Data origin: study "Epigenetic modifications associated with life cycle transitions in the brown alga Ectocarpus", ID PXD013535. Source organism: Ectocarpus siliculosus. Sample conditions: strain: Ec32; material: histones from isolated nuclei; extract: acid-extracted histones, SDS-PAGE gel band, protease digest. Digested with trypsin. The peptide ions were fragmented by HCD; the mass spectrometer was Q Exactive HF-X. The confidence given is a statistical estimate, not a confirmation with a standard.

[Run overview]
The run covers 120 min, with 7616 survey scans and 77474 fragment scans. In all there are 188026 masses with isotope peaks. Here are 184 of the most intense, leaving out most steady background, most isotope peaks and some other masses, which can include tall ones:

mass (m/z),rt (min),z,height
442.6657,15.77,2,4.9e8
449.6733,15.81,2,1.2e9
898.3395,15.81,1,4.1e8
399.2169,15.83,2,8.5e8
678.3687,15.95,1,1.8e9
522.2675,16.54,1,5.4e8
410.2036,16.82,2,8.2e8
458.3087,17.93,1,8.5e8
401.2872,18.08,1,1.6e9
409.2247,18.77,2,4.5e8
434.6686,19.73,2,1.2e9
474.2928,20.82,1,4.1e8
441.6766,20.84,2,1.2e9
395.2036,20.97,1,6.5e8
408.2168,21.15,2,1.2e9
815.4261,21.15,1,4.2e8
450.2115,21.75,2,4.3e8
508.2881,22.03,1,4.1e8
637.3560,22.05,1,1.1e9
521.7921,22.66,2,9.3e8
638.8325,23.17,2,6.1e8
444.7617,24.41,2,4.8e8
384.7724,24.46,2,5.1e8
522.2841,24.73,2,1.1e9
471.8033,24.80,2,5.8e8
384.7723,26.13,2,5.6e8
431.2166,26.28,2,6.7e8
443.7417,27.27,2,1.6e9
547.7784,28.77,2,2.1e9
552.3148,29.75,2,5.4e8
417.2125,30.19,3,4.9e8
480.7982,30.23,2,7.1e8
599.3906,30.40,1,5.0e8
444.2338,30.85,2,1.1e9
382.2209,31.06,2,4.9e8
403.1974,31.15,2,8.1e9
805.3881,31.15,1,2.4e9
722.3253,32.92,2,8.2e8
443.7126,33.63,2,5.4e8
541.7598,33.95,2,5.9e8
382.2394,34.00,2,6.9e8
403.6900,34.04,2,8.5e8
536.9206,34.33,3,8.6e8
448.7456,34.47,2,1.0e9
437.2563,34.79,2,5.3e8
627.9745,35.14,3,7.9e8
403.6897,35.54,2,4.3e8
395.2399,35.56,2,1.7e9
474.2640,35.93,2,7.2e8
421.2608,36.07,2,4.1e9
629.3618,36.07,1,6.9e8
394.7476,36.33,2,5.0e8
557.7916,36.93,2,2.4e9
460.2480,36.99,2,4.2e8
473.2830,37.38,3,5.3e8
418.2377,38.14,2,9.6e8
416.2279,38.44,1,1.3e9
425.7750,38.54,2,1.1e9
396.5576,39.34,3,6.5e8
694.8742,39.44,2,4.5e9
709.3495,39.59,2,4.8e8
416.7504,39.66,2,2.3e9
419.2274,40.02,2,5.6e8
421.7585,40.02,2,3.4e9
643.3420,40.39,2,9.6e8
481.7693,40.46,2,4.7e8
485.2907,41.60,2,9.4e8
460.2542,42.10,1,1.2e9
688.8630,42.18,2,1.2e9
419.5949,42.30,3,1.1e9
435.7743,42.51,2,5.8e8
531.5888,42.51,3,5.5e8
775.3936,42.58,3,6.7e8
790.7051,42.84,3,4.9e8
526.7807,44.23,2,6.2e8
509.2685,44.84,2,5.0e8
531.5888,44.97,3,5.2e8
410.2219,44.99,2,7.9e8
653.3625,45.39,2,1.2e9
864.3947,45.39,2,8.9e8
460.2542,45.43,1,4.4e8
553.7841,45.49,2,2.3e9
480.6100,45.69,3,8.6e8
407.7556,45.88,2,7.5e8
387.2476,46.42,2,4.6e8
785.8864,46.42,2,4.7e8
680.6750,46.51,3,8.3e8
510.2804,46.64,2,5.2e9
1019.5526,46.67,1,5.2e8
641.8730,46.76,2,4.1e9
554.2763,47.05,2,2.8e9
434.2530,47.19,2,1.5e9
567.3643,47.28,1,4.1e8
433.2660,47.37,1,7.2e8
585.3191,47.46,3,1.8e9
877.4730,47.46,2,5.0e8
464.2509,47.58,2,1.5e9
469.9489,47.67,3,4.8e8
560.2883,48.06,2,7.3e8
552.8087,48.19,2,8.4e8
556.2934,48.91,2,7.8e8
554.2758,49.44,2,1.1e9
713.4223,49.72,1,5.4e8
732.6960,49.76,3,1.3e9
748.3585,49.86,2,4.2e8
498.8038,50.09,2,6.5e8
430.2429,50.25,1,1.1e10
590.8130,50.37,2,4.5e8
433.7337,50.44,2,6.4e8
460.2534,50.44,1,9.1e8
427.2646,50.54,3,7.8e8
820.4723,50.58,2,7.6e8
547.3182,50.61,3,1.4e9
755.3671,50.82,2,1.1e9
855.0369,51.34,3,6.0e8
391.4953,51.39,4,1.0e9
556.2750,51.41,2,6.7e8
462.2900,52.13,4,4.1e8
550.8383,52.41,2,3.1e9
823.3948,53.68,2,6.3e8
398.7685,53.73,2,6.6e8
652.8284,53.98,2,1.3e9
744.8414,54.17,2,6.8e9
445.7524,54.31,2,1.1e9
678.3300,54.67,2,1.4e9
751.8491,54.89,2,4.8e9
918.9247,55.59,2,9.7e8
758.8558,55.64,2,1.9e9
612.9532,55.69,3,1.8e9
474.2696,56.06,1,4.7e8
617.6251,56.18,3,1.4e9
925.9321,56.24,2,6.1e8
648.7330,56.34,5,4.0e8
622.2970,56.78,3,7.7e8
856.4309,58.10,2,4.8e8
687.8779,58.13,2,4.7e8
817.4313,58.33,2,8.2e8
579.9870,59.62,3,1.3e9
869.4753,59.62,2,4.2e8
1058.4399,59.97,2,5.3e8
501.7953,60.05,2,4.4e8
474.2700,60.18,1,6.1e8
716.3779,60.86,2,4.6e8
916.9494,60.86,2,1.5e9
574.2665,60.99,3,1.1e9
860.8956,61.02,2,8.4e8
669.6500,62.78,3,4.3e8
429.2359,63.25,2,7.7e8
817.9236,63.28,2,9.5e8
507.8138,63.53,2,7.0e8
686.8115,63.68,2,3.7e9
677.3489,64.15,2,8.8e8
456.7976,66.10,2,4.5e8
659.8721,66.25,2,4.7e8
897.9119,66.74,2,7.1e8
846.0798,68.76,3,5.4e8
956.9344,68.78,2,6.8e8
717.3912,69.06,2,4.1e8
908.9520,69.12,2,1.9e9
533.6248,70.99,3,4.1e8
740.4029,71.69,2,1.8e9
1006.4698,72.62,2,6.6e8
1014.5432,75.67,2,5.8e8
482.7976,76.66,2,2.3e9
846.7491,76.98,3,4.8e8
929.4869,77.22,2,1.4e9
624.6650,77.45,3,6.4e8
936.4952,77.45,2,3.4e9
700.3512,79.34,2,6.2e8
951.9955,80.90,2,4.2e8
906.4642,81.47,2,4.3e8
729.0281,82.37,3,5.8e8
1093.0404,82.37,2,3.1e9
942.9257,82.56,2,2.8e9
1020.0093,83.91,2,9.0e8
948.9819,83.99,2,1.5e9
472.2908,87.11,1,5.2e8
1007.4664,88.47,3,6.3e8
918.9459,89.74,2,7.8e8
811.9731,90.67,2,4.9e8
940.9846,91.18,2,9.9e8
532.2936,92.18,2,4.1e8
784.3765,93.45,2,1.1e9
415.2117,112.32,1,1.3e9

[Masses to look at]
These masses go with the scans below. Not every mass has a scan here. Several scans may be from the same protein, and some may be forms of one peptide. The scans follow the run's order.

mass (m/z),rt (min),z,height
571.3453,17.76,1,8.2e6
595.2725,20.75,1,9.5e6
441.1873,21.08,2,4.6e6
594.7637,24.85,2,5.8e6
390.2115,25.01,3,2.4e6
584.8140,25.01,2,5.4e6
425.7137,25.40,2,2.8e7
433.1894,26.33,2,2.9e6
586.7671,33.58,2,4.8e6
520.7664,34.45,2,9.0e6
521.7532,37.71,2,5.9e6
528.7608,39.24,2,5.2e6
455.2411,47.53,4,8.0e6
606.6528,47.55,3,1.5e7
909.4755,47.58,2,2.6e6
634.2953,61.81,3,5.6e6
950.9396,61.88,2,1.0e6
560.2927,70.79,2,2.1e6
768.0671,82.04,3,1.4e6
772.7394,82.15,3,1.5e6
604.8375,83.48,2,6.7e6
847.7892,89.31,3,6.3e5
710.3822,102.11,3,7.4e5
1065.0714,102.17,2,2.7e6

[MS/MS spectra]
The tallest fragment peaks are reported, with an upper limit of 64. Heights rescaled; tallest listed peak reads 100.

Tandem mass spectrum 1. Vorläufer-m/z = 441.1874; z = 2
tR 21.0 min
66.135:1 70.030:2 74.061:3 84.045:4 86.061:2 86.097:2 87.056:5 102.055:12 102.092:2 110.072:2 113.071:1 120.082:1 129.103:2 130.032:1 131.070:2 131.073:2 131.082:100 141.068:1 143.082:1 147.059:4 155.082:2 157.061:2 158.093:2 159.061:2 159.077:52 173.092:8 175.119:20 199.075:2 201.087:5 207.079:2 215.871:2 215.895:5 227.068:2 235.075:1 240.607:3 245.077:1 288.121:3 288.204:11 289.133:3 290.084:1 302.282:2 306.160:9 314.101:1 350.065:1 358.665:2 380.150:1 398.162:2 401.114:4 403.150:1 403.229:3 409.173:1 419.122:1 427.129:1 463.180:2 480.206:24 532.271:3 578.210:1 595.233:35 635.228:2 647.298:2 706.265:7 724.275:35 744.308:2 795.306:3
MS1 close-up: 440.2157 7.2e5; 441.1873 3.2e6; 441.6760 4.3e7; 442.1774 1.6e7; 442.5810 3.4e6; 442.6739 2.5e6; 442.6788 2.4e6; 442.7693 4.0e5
Peaks accounted for: 84.045 is immonium E-H2O, 86.097 is immonium L/I, 102.055 is immonium E, 158.093 is y1-NH3+, 175.119 is y1+, 207.079 is a2+, 235.075 is b2+, 288.204 is y2+, 358.665 is y6-H2O++, 403.229 is y3+, 532.271 is y4+, 647.298 is y5+
Assignment: M[+15.9949]SDEDLR
Confidence: 90%
Source protein: Glucose-6-phosphate 1-dehydrogenase (G6PDH, D7FLD0)

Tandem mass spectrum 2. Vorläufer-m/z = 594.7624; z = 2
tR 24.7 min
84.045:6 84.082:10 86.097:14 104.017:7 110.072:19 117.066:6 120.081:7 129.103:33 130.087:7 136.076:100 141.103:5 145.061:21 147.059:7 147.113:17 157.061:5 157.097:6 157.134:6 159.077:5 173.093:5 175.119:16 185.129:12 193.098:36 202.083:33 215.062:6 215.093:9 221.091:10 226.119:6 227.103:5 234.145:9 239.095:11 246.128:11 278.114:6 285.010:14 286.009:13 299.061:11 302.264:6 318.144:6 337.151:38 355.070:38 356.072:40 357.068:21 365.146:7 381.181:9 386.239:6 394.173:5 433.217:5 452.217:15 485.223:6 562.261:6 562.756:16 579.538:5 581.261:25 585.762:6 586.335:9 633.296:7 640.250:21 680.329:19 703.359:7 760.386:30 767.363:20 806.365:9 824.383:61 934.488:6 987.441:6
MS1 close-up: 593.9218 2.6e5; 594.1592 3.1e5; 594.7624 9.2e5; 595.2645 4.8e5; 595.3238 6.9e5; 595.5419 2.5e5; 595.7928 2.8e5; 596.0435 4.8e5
Peaks accounted for: 84.045 is immonium E-H2O, 84.082 is immonium K-NH3, 117.066 is a2+, 129.103 is y1-H2O+, 130.087 is y1-NH3+, 136.076 is immonium Y, 145.061 is b2+, 147.113 is y1+, 202.083 is b3+, 234.145 is y2+, 278.114 is internal GGY, 337.151 is a4+, 365.146 is b4+, 381.181 is y3+, 452.217 is y4+, 485.223 is y9-H2O++, 581.261 is y5+, 585.762 is precursor-H2O++, 680.329 is y6+, 703.359 is y7-CH4SO+, 760.386 is y8-CH4SO+, 767.363 is y7+, 806.365 is y8-H2O+, 824.383 is y8+, 987.441 is y9+
Assignment: SGGYGSVEAM[+15.9949]SK
Confidence: 99%
Source protein: Glucose-6-phosphate 1-dehydrogenase (G6PDH, D7FLD0)

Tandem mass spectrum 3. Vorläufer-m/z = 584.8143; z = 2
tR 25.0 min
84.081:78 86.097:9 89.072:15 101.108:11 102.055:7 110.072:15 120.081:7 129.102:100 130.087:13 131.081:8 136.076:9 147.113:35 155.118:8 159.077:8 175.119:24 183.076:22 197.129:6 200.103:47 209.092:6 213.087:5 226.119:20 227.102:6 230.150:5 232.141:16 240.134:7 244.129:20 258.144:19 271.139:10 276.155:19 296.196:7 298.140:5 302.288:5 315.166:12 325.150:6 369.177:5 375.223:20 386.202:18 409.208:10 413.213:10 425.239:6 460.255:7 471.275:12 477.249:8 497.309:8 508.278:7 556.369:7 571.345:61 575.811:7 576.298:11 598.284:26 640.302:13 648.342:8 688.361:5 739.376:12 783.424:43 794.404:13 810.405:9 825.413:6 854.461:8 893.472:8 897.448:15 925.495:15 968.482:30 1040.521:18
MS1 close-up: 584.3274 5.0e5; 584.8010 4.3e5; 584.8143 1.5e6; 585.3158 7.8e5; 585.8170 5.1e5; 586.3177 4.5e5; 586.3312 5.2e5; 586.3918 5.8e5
Peaks accounted for: 84.081 is immonium K-NH3, 101.108 is a1+, 102.055 is immonium E, 129.102 is y1-H2O+, 130.087 is y1-NH3+, 147.113 is y1+, 197.129 is internal PV, 213.087 is internal PD, 226.119 is b2-H2O+, 227.102 is b2-NH3+, 240.134 is internal AAP, 244.129 is b2+, 258.144 is y2-H2O+, 276.155 is y2+, 296.196 is internal PVV, 298.140 is b3-NH3+, 315.166 is b3+, 369.177 is b4-NH3+, 375.223 is y3+, 386.202 is b4+, 409.208 is internal PDPV, 425.239 is internal PVVE, 508.278 is internal PDPVV, 571.345 is y5+, 575.811 is precursor-H2O++, 576.298 is precursor-NH3++, 598.284 is b6+, 783.424 is y7+, 794.404 is b8+, 854.461 is y8+, 893.472 is b9+, 925.495 is y9+, 1040.521 is y10+
Assignment: KDAAPDPVVEK
Confidence: 99%
Source protein: Glucose-6-phosphate 1-dehydrogenase (G6PDH, D7FLD0)

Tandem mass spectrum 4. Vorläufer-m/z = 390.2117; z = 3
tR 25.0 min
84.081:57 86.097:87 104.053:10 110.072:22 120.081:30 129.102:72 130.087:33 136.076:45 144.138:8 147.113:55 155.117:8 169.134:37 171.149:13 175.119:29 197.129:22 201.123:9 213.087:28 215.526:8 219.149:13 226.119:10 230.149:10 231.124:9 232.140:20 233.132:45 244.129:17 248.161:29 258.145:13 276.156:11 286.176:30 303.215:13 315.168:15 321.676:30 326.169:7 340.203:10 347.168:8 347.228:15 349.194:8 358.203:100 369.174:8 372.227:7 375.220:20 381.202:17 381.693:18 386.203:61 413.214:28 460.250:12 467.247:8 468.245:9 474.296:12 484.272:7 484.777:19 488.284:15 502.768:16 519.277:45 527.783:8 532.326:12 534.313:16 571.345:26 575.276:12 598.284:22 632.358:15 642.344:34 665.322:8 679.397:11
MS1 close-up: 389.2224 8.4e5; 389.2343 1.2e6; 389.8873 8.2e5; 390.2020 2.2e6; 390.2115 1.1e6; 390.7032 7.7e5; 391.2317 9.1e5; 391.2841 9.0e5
Same neutral mass as scan 3, in a different charge state and at about the same time. Recurring here: scan 3's b2+, b3+, b4+, b6+, y1+, y2+, y3+ and y5+.
Peaks accounted for: 84.081 is immonium K-NH3, 129.102 is y1-H2O+, 130.087 is y1-NH3+, 147.113 is y1+, 226.119 is b2-H2O+, 244.129 is b2+, 258.145 is y2-H2O+, 276.156 is y2+, 286.176 is y5++, 315.168 is b3+, 369.174 is b4-NH3+, 375.220 is y3+, 386.203 is b4+, 474.296 is y4+, 571.345 is y5+, 598.284 is b6+
Assignment: KDAAPDPVVEK
Confidence: 99%
Source protein: Glucose-6-phosphate 1-dehydrogenase (G6PDH, D7FLD0)

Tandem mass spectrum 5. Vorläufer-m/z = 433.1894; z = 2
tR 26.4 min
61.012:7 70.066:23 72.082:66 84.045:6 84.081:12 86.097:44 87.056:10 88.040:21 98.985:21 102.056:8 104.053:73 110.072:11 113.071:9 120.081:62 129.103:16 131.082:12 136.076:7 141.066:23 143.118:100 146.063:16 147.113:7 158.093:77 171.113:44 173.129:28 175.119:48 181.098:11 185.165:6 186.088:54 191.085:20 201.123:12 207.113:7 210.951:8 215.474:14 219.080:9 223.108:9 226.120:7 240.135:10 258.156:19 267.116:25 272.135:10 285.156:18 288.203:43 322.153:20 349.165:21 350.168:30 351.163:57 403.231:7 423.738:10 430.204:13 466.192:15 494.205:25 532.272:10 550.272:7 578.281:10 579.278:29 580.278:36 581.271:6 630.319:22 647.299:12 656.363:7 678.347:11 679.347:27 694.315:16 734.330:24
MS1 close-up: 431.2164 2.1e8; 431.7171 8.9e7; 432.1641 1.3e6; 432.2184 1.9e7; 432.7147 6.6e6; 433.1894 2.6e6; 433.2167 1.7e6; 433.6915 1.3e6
Relative to scan 1, the neutral mass is about 16.00 Da lighter. The peaks in common include that scan's y1+, y2+, y3+, y4+ and y5+. Moved by the same mass: that scan's b2+ to 219.080.
Peaks accounted for: 84.045 is immonium E-H2O, 86.097 is immonium L/I, 88.040 is immonium D, 102.056 is immonium E, 104.053 is immonium M, 158.093 is y1-NH3+, 175.119 is y1+, 191.085 is a2+, 219.080 is b2+, 288.203 is y2+, 403.231 is y3+, 532.272 is y4+, 647.299 is y5+, 734.330 is y6+
Assignment: MSDEDLR
Confidence: 99%
Source protein: Glucose-6-phosphate 1-dehydrogenase (G6PDH, D7FLD0)

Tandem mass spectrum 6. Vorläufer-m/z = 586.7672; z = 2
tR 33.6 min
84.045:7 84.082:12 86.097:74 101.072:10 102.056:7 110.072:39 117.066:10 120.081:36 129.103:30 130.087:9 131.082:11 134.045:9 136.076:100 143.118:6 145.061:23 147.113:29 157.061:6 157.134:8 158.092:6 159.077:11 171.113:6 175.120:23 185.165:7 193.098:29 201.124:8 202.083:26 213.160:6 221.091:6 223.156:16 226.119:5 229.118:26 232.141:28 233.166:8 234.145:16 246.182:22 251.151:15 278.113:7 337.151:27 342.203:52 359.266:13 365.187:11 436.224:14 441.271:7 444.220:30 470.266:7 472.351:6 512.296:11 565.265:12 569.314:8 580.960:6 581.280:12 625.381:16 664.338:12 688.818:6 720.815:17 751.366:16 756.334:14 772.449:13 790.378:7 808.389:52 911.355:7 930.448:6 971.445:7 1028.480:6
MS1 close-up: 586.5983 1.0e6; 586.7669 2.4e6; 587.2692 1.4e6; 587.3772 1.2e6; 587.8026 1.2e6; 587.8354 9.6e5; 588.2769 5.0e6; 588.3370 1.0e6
Relative to scan 2, this peptide measures about 15.99 Da lighter. Recurring here: that scan's b2+, b3+, y1+ and y2+. Shifted by that mass: scan 2's y3+ to 365.187, y4+ to 436.224, y5+ to 565.265, y6+ to 664.338, y7+ to 751.366.
Peaks accounted for: 84.045 is immonium E-H2O, 84.082 is immonium K-NH3, 102.056 is immonium E, 117.066 is a2+, 129.103 is y1-H2O+, 130.087 is y1-NH3+, 136.076 is immonium Y, 145.061 is b2+, 147.113 is y1+, 202.083 is b3+, 234.145 is y2+, 278.113 is internal GGY, 365.187 is y3+, 436.224 is y4+, 565.265 is y5+, 664.338 is y6+, 751.366 is y7+, 790.378 is y8-H2O+, 808.389 is y8+, 971.445 is y9+, 1028.480 is y10+
Assignment: SGGYGSVEAMSK
Confidence: 99%
Source protein: Glucose-6-phosphate 1-dehydrogenase (G6PDH, D7FLD0)
Apparently also in the isolation window: RGQAVLFYNQHPDGR (3+, m/z 586.63): 175.120 is y1+, 232.141 is y2+, 444.220 is y4+, 512.296 is b5+, 581.280 is y5+, 625.381 is b6+, 772.449 is b7+

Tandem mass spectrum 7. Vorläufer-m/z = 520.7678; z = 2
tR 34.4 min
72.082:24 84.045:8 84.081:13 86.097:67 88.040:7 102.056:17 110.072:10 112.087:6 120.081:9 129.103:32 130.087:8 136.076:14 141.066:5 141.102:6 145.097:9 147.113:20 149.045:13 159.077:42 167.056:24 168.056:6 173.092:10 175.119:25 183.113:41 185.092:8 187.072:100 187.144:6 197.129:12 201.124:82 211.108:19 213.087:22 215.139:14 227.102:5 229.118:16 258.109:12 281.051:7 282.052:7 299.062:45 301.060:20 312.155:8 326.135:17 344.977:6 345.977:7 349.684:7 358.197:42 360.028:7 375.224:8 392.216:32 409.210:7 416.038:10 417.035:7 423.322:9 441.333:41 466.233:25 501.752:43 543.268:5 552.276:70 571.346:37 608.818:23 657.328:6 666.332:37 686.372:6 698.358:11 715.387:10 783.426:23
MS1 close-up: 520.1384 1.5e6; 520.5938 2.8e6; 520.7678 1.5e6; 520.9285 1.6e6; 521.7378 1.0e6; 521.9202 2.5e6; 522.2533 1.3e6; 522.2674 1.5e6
Against scan 4, this peptide measures about 128.09 Da lighter. The peaks in common include that scan's y1+, y3+ and y5+. Moved by the same mass: scan 4's b3+ to 187.072 (b2+ here), b4+ to 258.109 (b3+ here).
Peaks accounted for: 72.082 is immonium V, 84.045 is immonium E-H2O, 84.081 is immonium K-NH3, 88.040 is a1+, 102.056 is immonium E, 129.103 is y1-H2O+, 130.087 is y1-NH3+, 147.113 is y1+, 159.077 is a2+, 187.072 is b2+, 258.109 is b3+, 312.155 is internal DPV, 358.197 is y3-NH3+, 375.224 is y3+, 392.216 is y7++, 409.210 is internal PDPV, 571.346 is y5+, 686.372 is y6+, 783.426 is y7+
Assignment: DAAPDPVVEK
Confidence: 99%
Source protein: Glucose-6-phosphate 1-dehydrogenase (G6PDH, D7FLD0)

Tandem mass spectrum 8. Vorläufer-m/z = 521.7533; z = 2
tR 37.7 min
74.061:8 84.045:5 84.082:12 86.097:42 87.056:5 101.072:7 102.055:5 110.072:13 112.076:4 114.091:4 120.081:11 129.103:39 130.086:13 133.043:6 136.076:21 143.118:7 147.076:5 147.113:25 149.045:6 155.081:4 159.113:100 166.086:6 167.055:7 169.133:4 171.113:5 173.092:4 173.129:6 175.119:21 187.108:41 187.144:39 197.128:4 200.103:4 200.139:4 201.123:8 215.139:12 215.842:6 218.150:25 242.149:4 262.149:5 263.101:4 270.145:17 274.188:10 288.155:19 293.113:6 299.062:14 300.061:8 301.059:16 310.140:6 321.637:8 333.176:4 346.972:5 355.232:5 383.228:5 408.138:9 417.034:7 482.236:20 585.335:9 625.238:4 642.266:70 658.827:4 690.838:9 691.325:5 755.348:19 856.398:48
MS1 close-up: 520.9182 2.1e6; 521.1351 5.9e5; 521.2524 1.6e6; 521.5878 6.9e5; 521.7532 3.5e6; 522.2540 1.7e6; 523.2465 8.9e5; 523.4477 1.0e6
Peaks accounted for: 74.061 is immonium T, 86.097 is immonium L/I, 133.043 is immonium C(cam), 136.076 is immonium Y, 159.113 is a2+, 173.129 is internal VT-CO, 175.119 is y1+, 187.108 is b2+, 187.144 is internal TI-CO, 197.128 is internal TI-H2O, 201.123 is internal VT, 215.139 is internal TI, 262.149 is y2+, 270.145 is b3-H2O+, 288.155 is b3+, 321.637 is y5++, 383.228 is b4-H2O+, 482.236 is y4+, 625.238 is y5-NH3+, 642.266 is y5+, 755.348 is y6+, 856.398 is y7+
Assignment: SVTIC[+57.0215]GYSR
Confidence: 99%
Source protein: Glucose-6-phosphate 1-dehydrogenase (G6PDH, D7FLD0)

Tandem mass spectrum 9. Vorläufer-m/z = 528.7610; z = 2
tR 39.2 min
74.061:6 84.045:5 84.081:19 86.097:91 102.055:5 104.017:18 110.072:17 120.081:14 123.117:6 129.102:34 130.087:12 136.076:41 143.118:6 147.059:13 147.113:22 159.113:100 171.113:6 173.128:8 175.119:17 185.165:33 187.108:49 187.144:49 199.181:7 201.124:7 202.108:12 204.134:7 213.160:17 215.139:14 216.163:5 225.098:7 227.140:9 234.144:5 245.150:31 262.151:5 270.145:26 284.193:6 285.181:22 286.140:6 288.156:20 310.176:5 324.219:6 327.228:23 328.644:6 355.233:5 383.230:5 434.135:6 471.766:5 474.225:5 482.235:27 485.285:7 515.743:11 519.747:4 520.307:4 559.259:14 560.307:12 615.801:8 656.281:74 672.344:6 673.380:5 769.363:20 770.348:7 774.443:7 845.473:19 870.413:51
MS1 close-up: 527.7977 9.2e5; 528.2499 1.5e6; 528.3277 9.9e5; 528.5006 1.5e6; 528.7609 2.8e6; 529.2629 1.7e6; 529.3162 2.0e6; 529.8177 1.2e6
Compared with scan 8, this peptide measures about 14.02 Da heavier. The peaks in common include scan 8's b2+, b3+, y1+, y2+ and y4+. Moved by the same mass, divided by the ion's charge: scan 8's y5+ to 656.281, y5++ to 328.644, y6+ to 769.363, y7+ to 870.413.
Peaks accounted for: 74.061 is immonium T, 86.097 is immonium L/I, 136.076 is immonium Y, 159.113 is a2+, 173.128 is internal VT-CO, 175.119 is y1+, 187.108 is b2+, 187.144 is internal TI-CO, 201.124 is internal VT, 215.139 is internal TI, 262.151 is y2+, 270.145 is b3-H2O+, 288.156 is b3+, 328.644 is y5++, 383.230 is b4-H2O+, 482.235 is y4+, 656.281 is y5+, 769.363 is y6+, 870.413 is y7+
Assignment: SVTIC[+71.0371]GYSR
Confidence: 90%
Source protein: Glucose-6-phosphate 1-dehydrogenase (G6PDH, D7FLD0)

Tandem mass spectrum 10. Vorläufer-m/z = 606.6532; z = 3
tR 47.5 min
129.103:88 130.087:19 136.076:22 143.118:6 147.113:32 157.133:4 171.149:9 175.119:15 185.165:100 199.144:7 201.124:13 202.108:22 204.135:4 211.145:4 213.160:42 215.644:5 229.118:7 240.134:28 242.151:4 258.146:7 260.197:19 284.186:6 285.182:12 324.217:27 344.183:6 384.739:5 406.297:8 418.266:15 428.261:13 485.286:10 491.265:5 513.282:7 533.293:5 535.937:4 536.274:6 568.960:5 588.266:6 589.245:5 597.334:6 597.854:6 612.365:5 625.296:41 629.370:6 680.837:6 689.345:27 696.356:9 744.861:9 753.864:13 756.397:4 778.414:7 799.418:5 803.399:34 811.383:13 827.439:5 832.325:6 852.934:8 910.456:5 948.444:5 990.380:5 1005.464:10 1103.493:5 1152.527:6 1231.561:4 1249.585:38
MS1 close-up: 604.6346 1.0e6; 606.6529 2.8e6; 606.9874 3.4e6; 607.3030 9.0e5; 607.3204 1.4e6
Peaks accounted for: 129.103 is y1-H2O+, 130.087 is y1-NH3+, 136.076 is immonium Y, 147.113 is y1+, 171.149 is internal VV-CO, 185.165 is a2+, 199.144 is internal VV, 201.124 is y4-NH3++, 213.160 is b2+, 229.118 is internal VE, 258.146 is y5-H2O++, 260.197 is y2+, 418.266 is y4+, 533.293 is y5+, 535.937 is y14+++, 536.274 is y14+++ M+1, 568.960 is y15+++, 625.296 is y11++, 680.837 is y12-NH3++, 689.345 is y12++, 696.356 is y6+, 744.861 is y13-H2O++, 753.864 is y13++, 803.399 is y14++, 811.383 is y7+, 852.934 is y15++, 948.444 is y8+, 1005.464 is y9+, 1152.527 is y10+, 1249.585 is y11+
Assignment: LVVEKPFGHDYDSALK
Confidence: 99%
Source protein: Glucose-6-phosphate 1-dehydrogenase (G6PDH, D7FLD0)

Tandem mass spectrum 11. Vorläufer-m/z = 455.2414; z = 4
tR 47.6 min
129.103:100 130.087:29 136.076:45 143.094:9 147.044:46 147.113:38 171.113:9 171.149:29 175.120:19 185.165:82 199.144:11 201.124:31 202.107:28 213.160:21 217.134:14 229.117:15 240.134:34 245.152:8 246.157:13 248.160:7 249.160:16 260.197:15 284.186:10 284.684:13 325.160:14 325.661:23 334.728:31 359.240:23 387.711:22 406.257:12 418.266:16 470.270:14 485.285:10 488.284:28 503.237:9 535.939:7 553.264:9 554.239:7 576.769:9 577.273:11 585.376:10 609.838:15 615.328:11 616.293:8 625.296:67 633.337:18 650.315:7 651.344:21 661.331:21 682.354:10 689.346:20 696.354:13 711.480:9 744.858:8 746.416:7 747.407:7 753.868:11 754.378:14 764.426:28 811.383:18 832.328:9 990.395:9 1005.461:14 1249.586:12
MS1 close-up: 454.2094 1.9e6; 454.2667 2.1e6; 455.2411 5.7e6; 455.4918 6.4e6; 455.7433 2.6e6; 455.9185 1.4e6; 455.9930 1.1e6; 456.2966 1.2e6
Same neutral mass as scan 10, in a different charge state and at about the same time. Shared peaks include that scan's y6+, y7+, y9+, y11+, y11++, y12++, y13++ and y14+++.
Peaks accounted for: 129.103 is y1-H2O+, 130.087 is y1-NH3+, 136.076 is immonium Y, 147.113 is y1+, 185.165 is a2+, 201.124 is y4-NH3++, 213.160 is b2+, 260.197 is y2+, 418.266 is y4+, 503.237 is y9++, 535.939 is y14+++, 554.239 is internal PFGHD, 576.769 is y10++, 577.273 is y10++ M+1, 616.293 is y11-H2O++, 625.296 is y11++, 689.346 is y12++, 696.354 is y6+, 744.858 is y13-H2O++, 753.868 is y13++, 811.383 is y7+, 1005.461 is y9+, 1249.586 is y11+
Assignment: LVVEKPFGHDYDSALK
Confidence: 99%
Source protein: Glucose-6-phosphate 1-dehydrogenase (G6PDH, D7FLD0)

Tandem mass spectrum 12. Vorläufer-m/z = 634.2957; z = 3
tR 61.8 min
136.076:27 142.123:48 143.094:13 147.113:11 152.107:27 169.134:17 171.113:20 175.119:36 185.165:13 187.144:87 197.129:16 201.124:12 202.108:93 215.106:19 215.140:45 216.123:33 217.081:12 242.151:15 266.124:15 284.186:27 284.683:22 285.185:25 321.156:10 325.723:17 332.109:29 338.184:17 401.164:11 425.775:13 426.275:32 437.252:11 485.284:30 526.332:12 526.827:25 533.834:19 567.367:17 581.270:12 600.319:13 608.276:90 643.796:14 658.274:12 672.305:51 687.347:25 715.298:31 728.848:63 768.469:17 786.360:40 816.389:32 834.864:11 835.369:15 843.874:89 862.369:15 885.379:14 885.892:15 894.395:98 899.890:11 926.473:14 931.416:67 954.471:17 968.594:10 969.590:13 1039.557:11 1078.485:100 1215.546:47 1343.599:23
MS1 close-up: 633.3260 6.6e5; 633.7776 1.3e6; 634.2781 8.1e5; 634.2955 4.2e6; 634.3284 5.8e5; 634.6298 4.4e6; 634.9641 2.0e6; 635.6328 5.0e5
Peaks accounted for: 136.076 is immonium Y, 171.113 is internal LG, 175.119 is y1+, 187.144 is a2+, 197.129 is b2-H2O+, 215.140 is b2+, 217.081 is internal TD, 242.151 is internal LGA, 266.124 is internal GAH, 321.156 is y2-NH3+, 332.109 is internal TDD, 338.184 is y2+, 401.164 is internal DDLG, 437.252 is y3+, 600.319 is y4+, 608.276 is y9++, 643.796 is y10++, 672.305 is y11++, 687.347 is y5+, 728.848 is y12++, 786.360 is y13++, 816.389 is y6+, 834.864 is y14-H2O++, 835.369 is y14-NH3++, 843.874 is y14++, 885.892 is y15-NH3++, 894.395 is y15++, 931.416 is y7+, 1078.485 is y8+, 1215.546 is y9+, 1343.599 is y11+
Assignment: LTDDLGAHFDESYVYR
Confidence: 99%
Source protein: Glucose-6-phosphate 1-dehydrogenase (G6PDH, D7FLD0)

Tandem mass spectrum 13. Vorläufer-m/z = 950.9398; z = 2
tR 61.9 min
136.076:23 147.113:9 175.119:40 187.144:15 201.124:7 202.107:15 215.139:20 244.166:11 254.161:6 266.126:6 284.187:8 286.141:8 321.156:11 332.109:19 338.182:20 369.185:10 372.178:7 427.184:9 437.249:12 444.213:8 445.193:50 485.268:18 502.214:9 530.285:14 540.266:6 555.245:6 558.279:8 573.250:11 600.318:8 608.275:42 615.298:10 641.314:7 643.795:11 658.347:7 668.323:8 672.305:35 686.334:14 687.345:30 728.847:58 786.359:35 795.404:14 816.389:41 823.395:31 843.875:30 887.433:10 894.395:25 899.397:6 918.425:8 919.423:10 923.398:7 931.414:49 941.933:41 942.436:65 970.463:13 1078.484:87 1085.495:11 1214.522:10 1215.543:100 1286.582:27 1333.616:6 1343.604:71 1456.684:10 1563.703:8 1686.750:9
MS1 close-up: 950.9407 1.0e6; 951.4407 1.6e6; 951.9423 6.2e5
Same neutral mass as scan 12, in a different charge state and at about the same time. The peaks in common include that scan's y9++, y10++, y11+, y11++, y12++, y13++, y14++ and y15++.
Peaks accounted for: 136.076 is immonium Y, 175.119 is y1+, 187.144 is a2+, 215.139 is b2+, 266.126 is internal GAH, 286.141 is internal DLG, 321.156 is y2-NH3+, 332.109 is internal TDD, 338.182 is y2+, 427.184 is b4-H2O+, 437.249 is y3+, 445.193 is b4+, 530.285 is a5+, 540.266 is b5-H2O+, 558.279 is b5+, 600.318 is y4+, 608.275 is y9++, 615.298 is b6+, 643.795 is y10++, 668.323 is b7-H2O+, 672.305 is y11++, 686.334 is b7+, 687.345 is y5+, 728.847 is y12++, 786.359 is y13++, 795.404 is a8+, 816.389 is y6+, 823.395 is b8+, 843.875 is y14++, 894.395 is y15++, 931.414 is y7+, 941.933 is precursor-H2O++, 942.436 is precursor-H2O++ M+1, 970.463 is b9+, 1078.484 is y8+, 1085.495 is b10+, 1214.522 is b11+, 1215.543 is y9+, 1286.582 is y10+, 1343.604 is y11+, 1456.684 is y12+, 1563.703 is b14+, 1686.750 is y14+
Assignment: LTDDLGAHFDESYVYR
Confidence: 99%
Source protein: Glucose-6-phosphate 1-dehydrogenase (G6PDH, D7FLD0)

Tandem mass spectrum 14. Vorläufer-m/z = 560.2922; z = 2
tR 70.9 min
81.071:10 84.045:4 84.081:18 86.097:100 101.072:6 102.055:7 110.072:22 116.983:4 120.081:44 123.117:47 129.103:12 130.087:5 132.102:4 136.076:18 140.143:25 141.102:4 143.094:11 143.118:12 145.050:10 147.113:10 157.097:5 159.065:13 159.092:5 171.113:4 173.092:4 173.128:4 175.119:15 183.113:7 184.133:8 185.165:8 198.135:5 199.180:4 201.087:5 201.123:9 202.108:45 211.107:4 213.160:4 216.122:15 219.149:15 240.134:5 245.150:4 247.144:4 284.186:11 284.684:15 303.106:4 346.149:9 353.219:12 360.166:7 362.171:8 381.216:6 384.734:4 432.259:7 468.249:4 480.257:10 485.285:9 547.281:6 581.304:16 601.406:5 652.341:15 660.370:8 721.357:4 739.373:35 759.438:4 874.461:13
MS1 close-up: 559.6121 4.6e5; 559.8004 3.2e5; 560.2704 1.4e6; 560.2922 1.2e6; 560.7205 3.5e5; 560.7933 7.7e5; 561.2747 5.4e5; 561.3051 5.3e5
Peaks accounted for: 84.045 is a1+, 86.097 is immonium L/I, 101.072 is immonium Q, 120.081 is immonium F, 175.119 is y1+, 183.113 is a2+, 211.107 is b2+, 240.134 is a3+, 353.219 is a4+, 381.216 is b4+, 468.249 is b5+, 480.257 is y4+, 581.304 is y5+, 652.341 is y6+, 721.357 is y7-H2O+, 739.373 is y7+
Assignment: [-17.0265]-QVGLSATGFTR
Confidence: 99%
Source protein: Glucose-6-phosphate 1-dehydrogenase (G6PDH, D7FLD0)

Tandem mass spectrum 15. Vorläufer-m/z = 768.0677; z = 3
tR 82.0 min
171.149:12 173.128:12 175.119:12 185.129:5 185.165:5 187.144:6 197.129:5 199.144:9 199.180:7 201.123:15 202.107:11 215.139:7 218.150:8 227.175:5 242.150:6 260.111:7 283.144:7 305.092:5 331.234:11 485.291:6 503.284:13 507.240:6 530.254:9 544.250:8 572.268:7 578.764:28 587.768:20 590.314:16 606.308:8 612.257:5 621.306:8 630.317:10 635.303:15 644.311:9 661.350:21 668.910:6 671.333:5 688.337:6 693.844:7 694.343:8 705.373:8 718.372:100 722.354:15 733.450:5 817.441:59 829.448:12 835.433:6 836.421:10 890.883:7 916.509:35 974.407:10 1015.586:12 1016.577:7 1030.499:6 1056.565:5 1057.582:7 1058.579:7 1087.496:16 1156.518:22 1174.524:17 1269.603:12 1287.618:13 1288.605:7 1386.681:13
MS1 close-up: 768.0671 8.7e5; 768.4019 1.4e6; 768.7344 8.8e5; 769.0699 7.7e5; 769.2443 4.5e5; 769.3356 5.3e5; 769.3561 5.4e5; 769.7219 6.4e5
Peaks accounted for: 171.149 is internal VV-CO, 185.129 is internal AL, 199.144 is internal VV, 201.123 is y2-NH3+, 218.150 is y2+, 242.150 is internal LQ, 305.092 is b3+, 331.234 is y3+, 503.284 is y5+, 544.250 is b10++, 578.764 is b11-H2O++, 587.768 is b11++, 590.314 is y6+, 635.303 is b12-H2O++, 644.311 is b12++, 661.350 is y7+, 693.844 is b13++, 694.343 is b13++ M+1, 718.372 is y8+, 817.441 is y9+, 916.509 is y10+, 974.407 is b9+, 1087.496 is b10+, 1156.518 is b11-H2O+, 1174.524 is b11+, 1269.603 is b12-H2O+, 1287.618 is b12+, 1386.681 is b13+
Assignment: SGC[+57.0215]GYLQHALSIVVVGASGDLAK
Confidence: 99%
Source protein: Glucose-6-phosphate 1-dehydrogenase (G6PDH, D7FLD0)

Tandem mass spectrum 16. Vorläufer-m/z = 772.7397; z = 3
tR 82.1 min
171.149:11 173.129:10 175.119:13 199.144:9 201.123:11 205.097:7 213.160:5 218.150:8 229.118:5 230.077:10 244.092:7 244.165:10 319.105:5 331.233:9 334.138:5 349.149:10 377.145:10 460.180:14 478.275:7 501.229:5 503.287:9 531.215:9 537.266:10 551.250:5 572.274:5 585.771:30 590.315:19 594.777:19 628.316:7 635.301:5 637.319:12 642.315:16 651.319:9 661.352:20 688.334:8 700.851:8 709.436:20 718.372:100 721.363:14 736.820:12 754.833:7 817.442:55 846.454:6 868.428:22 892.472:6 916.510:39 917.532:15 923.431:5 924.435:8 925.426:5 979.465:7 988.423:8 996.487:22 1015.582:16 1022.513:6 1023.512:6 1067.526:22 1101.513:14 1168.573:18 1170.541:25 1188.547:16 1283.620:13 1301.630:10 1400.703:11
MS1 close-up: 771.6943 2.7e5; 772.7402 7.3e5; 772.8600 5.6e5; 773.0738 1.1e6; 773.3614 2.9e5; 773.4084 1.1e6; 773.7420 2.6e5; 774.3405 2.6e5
Against scan 15, this peptide measures about 14.02 Da heavier. Recurring here: scan 15's y2+, y3+, y5+, y6+, y7+, y8+, y9+ and y10+. Shifted by that mass, divided by the ion's charge: scan 15's b3+ to 319.105, b9+ to 988.423, b10+ to 1101.513, b11+ to 1188.547, b11++ to 594.777.
Peaks accounted for: 171.149 is internal VV-CO, 199.144 is internal VV, 201.123 is y2-NH3+, 213.160 is internal IV, 218.150 is y2+, 229.118 is internal DL, 319.105 is b3+, 331.233 is y3+, 503.287 is y5+, 585.771 is b11-H2O++, 590.315 is y6+, 594.777 is b11++, 642.315 is b12-H2O++, 651.319 is b12++, 661.352 is y7+, 700.851 is b13++, 718.372 is y8+, 817.442 is y9+, 916.510 is y10+, 988.423 is b9+, 1015.582 is y11+, 1101.513 is b10+, 1170.541 is b11-H2O+, 1188.547 is b11+, 1283.620 is b12-H2O+, 1301.630 is b12+, 1400.703 is b13+
Assignment: SGC[+71.0371]GYLQHALSIVVVGASGDLAK
Confidence: 70%
Also possible: none of these, probability 30%
Source protein: Glucose-6-phosphate 1-dehydrogenase (G6PDH, D7FLD0), if the peptide is right

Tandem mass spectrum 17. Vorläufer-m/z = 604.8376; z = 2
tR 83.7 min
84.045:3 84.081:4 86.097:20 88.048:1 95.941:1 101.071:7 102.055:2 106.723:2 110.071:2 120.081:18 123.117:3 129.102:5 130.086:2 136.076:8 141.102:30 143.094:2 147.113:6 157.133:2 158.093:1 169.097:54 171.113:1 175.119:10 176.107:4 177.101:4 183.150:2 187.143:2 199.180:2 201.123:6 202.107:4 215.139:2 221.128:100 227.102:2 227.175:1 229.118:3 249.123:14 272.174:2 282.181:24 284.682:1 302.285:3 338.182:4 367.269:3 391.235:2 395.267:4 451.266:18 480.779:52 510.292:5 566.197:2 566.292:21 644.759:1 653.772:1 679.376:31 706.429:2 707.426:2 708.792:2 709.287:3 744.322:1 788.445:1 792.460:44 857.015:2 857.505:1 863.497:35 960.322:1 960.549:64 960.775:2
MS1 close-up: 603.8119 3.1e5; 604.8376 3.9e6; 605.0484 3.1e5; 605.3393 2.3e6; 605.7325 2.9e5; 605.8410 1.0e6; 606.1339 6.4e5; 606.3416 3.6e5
Peaks accounted for: 86.097 is immonium L/I, 120.081 is immonium F, 136.076 is immonium Y, 141.102 is internal PA-CO, 158.093 is y1-NH3+, 169.097 is internal PA, 175.119 is y1+, 199.180 is internal LL-CO, 201.123 is internal LD-CO, 221.128 is a2+, 227.175 is internal LL, 229.118 is internal LD, 249.123 is b2+, 282.181 is internal PAL, 338.182 is y2+, 395.267 is internal PALL, 451.266 is y3+, 480.779 is y8++, 510.292 is internal PALLD, 566.292 is y4+, 679.376 is y5+, 792.460 is y6+, 863.497 is y7+, 960.549 is y8+
Assignment: TFPALLDLYR
Confidence: 99%
Source protein: Glucose-6-phosphate 1-dehydrogenase (G6PDH, D7FLD0)

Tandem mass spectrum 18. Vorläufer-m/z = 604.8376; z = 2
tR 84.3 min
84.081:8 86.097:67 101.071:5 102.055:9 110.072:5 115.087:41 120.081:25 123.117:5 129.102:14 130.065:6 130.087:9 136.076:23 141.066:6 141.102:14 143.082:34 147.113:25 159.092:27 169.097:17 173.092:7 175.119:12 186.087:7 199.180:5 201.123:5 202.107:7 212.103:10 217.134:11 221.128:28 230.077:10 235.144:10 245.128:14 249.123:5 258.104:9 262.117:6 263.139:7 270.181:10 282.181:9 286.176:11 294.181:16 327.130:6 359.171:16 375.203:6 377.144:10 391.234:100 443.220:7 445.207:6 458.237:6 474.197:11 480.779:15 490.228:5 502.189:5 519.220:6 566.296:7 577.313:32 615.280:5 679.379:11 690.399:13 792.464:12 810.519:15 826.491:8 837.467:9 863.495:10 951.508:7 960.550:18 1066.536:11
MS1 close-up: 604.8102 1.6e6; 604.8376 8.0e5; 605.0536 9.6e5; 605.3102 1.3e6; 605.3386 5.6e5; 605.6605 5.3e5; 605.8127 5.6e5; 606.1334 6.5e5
Same precursor as scan 17. Shared peaks include that scan's b2+, y1+, y4+, y5+, y6+, y7+, y8+ and y8++.
Peaks accounted for: 86.097 is immonium L/I, 120.081 is immonium F, 136.076 is immonium Y, 175.119 is y1+, 221.128 is a2+, 249.123 is b2+, 282.181 is internal PAL, 480.779 is y8++, 566.296 is y4+, 679.379 is y5+, 792.464 is y6+, 863.495 is y7+, 960.550 is y8+
Assignment: TFPALLDLYR
Confidence: 99%
Source protein: Glucose-6-phosphate 1-dehydrogenase (G6PDH, D7FLD0)

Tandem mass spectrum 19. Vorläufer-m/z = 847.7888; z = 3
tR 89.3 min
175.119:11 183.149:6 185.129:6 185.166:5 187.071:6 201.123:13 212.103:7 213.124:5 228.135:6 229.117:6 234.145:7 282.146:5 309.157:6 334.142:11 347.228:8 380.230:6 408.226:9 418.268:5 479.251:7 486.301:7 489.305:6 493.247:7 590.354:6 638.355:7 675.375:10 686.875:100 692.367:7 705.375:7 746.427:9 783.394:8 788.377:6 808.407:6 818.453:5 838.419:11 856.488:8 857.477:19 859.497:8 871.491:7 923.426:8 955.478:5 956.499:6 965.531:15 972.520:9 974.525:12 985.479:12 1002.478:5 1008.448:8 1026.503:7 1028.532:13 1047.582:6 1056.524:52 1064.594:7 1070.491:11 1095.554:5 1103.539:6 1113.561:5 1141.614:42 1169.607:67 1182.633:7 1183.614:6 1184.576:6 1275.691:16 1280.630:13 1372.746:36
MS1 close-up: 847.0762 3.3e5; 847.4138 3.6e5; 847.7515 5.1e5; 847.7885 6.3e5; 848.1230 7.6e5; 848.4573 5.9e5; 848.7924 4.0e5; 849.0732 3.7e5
Peaks accounted for: 185.129 is internal AI, 201.123 is y4-NH3++, 212.103 is internal PN, 229.117 is internal LD, 309.157 is internal PPN, 347.228 is y3+, 408.226 is internal PPNV, 418.268 is y4+, 489.305 is y5+, 493.247 is b8++, 590.354 is y6+, 638.355 is y12++, 686.875 is y13++, 705.375 is y7+, 818.453 is y8+, 838.419 is b7+, 965.531 is y9+, 985.479 is b8+, 1028.532 is a9+, 1056.524 is b9+, 1064.594 is y10+, 1141.614 is a10+, 1169.607 is b10+, 1275.691 is y12+, 1372.746 is y13+
Assignment: AANRVYYFAIPPNVFLDTAASIK
Confidence: 99%
Source protein: Glucose-6-phosphate 1-dehydrogenase (G6PDH, D7FLD0)

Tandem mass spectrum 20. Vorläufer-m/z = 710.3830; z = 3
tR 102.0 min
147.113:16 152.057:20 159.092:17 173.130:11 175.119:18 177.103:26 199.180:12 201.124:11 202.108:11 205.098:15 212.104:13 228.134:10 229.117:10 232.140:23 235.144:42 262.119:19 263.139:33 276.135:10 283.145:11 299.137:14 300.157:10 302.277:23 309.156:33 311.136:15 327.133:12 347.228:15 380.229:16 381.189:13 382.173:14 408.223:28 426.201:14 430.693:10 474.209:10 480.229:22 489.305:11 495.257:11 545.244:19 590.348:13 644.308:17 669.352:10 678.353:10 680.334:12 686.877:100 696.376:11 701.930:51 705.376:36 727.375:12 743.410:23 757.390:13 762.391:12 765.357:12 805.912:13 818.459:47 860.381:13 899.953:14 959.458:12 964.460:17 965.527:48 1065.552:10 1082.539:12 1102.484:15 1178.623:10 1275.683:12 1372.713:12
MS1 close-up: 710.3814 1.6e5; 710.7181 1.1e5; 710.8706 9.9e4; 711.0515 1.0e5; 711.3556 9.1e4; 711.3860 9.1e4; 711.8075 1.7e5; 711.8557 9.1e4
Compared with scan 19, the neutral mass is about 412.22 Da lighter. The peaks in common include that scan's y3+, y5+, y6+, y7+, y8+, y9+, y12+ and y13++. Moved by the same mass: that scan's b7+ to 426.201 (b3+ here), b9+ to 644.308 (b5+ here), b10+ to 757.390 (b6+ here).
Peaks accounted for: 147.113 is y1+, 201.124 is y4-NH3++, 212.104 is internal PN, 229.117 is internal LD, 235.144 is a2+, 263.139 is b2+, 283.145 is internal YF-CO, 299.137 is internal YY-CO, 309.156 is internal PPN, 311.136 is internal YF, 327.133 is internal YY, 347.228 is y3+, 382.173 is internal YFA, 408.223 is internal PPNV, 426.201 is b3+, 489.305 is y5+, 495.257 is internal YFAI, 590.348 is y6+, 644.308 is b5+, 678.353 is y13-NH3++, 686.877 is y13++, 705.376 is y7+, 743.410 is y14++, 757.390 is b6+, 818.459 is y8+, 965.527 is y9+, 1178.623 is y11+, 1275.683 is y12+
Assignment: VYYFAIPPNVFLDTAASIK
Confidence: 99%
Source protein: Glucose-6-phosphate 1-dehydrogenase (G6PDH, D7FLD0)

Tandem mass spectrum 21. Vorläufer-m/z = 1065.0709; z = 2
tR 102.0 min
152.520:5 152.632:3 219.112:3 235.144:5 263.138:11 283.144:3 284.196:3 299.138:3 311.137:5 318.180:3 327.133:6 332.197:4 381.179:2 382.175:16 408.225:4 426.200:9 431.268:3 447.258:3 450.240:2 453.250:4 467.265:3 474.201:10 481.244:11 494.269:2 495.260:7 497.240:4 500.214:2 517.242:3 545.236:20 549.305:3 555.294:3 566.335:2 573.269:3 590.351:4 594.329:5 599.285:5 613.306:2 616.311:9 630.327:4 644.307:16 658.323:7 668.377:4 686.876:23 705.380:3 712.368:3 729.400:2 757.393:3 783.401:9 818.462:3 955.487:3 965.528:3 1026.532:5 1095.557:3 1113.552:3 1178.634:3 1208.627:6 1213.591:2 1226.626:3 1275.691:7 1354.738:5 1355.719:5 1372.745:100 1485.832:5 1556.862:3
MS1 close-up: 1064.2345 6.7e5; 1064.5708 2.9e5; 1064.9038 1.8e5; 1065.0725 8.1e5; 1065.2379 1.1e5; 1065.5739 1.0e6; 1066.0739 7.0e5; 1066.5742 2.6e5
Same neutral mass as scan 20, in a different charge state and at about the same time. Shared peaks include scan 20's b6+, y6+, y7+, y8+, y9+, y11+, y12+ and y13++.
Peaks accounted for: 219.112 is internal FA, 235.144 is a2+, 263.138 is b2+, 283.144 is internal YF-CO, 299.138 is internal YY-CO, 311.137 is internal YF, 327.133 is internal YY, 332.197 is internal FAI, 382.175 is internal YFA, 408.225 is internal PPNV, 426.200 is b3+, 474.201 is internal YYF, 495.260 is internal YFAI, 545.236 is internal YYFA, 555.294 is internal PPNVF, 573.269 is b4+, 590.351 is y6+, 616.311 is a5+, 644.307 is b5+, 668.377 is internal PPNVFL, 686.876 is y13++, 705.380 is y7+, 729.400 is a6+, 757.393 is b6+, 818.462 is y8+, 965.528 is y9+, 1178.634 is y11+, 1275.691 is y12+, 1354.738 is y13-H2O+, 1355.719 is y13-NH3+, 1372.745 is y13+, 1485.832 is y14+, 1556.862 is y15+
Assignment: VYYFAIPPNVFLDTAASIK
Confidence: 99%
Source protein: Glucose-6-phosphate 1-dehydrogenase (G6PDH, D7FLD0)

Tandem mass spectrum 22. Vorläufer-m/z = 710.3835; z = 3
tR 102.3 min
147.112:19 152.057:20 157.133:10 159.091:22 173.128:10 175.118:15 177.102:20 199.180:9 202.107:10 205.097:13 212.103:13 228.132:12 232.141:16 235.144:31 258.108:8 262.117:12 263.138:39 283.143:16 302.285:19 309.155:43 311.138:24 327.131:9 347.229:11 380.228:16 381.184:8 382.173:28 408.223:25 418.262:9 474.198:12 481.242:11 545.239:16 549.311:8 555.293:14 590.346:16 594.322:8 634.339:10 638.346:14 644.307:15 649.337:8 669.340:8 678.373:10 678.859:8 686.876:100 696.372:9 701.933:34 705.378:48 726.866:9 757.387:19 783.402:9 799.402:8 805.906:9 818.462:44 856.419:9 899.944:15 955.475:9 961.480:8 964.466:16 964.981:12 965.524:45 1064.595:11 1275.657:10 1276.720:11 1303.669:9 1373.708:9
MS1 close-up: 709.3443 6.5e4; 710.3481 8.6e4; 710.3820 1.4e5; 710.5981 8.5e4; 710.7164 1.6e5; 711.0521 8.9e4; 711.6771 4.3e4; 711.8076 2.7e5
The same neutral mass as scan 21, in a different charge state and at about the same time. Recurring here: that scan's b2+, b5+, b6+, y6+, y7+, y8+, y9+ and y13++.
Peaks accounted for: 147.112 is y1+, 235.144 is a2+, 263.138 is b2+, 309.155 is internal PPN, 347.229 is y3+, 382.173 is internal YFA, 408.223 is internal PPNV, 418.262 is y4+, 474.198 is internal YYF, 545.239 is internal YYFA, 555.293 is internal PPNVF, 590.346 is y6+, 638.346 is y12++, 644.307 is b5+, 678.373 is y13-NH3++, 686.876 is y13++, 705.378 is y7+, 757.387 is b6+, 818.462 is y8+, 965.524 is y9+, 1064.595 is y10+
Assignment: VYYFAIPPNVFLDTAASIK
Confidence: 99%
Source protein: Glucose-6-phosphate 1-dehydrogenase (G6PDH, D7FLD0)

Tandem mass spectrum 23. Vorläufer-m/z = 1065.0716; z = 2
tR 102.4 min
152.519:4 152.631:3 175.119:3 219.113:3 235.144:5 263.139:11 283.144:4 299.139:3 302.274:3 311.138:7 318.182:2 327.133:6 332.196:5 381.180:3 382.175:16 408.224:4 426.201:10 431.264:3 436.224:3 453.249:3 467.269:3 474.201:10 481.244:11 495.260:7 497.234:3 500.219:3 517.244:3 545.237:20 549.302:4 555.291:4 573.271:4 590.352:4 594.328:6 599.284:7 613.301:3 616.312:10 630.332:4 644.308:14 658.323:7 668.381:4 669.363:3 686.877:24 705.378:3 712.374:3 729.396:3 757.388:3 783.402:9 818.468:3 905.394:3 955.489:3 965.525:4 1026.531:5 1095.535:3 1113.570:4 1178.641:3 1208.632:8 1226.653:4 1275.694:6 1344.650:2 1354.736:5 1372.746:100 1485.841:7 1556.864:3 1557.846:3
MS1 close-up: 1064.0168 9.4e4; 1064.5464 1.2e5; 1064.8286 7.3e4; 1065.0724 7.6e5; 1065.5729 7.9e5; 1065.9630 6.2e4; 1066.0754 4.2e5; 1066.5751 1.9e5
The same neutral mass as scan 22, at another charge and at about the same time. The peaks in common include that scan's b2+, b5+, b6+, y6+, y7+, y8+, y9+ and y13++.
Peaks accounted for: 219.113 is internal FA, 235.144 is a2+, 263.139 is b2+, 283.144 is internal YF-CO, 299.139 is internal YY-CO, 311.138 is internal YF, 327.133 is internal YY, 332.196 is internal FAI, 382.175 is internal YFA, 408.224 is internal PPNV, 426.201 is b3+, 474.201 is internal YYF, 495.260 is internal YFAI, 545.237 is internal YYFA, 555.291 is internal PPNVF, 573.271 is b4+, 590.352 is y6+, 616.312 is a5+, 644.308 is b5+, 668.381 is internal PPNVFL, 686.877 is y13++, 705.378 is y7+, 729.396 is a6+, 757.388 is b6+, 818.468 is y8+, 965.525 is y9+, 1178.641 is y11+, 1275.694 is y12+, 1354.736 is y13-H2O+, 1372.746 is y13+, 1485.841 is y14+, 1556.864 is y15+
Assignment: VYYFAIPPNVFLDTAASIK
Confidence: 99%
Source protein: Glucose-6-phosphate 1-dehydrogenase (G6PDH, D7FLD0)

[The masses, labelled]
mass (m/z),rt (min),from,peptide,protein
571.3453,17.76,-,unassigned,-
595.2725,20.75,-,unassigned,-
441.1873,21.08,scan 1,M[+15.9949]SDEDLR,G6PDH
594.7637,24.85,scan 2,SGGYGSVEAM[+15.9949]SK,G6PDH
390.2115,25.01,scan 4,KDAAPDPVVEK,G6PDH
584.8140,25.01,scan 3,KDAAPDPVVEK,G6PDH
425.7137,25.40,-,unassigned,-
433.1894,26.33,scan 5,MSDEDLR,G6PDH
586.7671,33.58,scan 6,SGGYGSVEAMSK,G6PDH
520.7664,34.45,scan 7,DAAPDPVVEK,G6PDH
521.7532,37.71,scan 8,SVTIC[+57.0215]GYSR,G6PDH
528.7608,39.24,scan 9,SVTIC[+71.0371]GYSR,G6PDH
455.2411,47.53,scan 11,LVVEKPFGHDYDSALK,G6PDH
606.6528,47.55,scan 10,LVVEKPFGHDYDSALK,G6PDH
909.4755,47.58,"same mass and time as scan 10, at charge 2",LVVEKPFGHDYDSALK,G6PDH
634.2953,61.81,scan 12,LTDDLGAHFDESYVYR,G6PDH
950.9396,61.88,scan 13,LTDDLGAHFDESYVYR,G6PDH
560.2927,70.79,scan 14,[-17.0265]-QVGLSATGFTR,G6PDH
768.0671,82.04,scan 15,SGC[+57.0215]GYLQHALSIVVVGASGDLAK,G6PDH
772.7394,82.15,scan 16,SGC[+71.0371]GYLQHALSIVVVGASGDLAK (uncertain),"G6PDH, if the peptide is right"
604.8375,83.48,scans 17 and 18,TFPALLDLYR,G6PDH
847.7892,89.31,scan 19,AANRVYYFAIPPNVFLDTAASIK,G6PDH
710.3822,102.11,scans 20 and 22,VYYFAIPPNVFLDTAASIK,G6PDH
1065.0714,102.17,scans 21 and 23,VYYFAIPPNVFLDTAASIK,G6PDH

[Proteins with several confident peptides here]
- Scans 1, 2, 3, 4, 5, 6, 7, 8, 9, 10, 11, 12, 13, 14, 15, 17, 18, 19, 20, 21, 22 and 23: 12 peptides of Glucose-6-phosphate 1-dehydrogenase (G6PDH, D7FLD0). These scans cover residues 11-33, 36-45, 52-60, 63-69, 79-89, 98-109 and 141-206 of its 529 residues. Scan 16 may belong here too.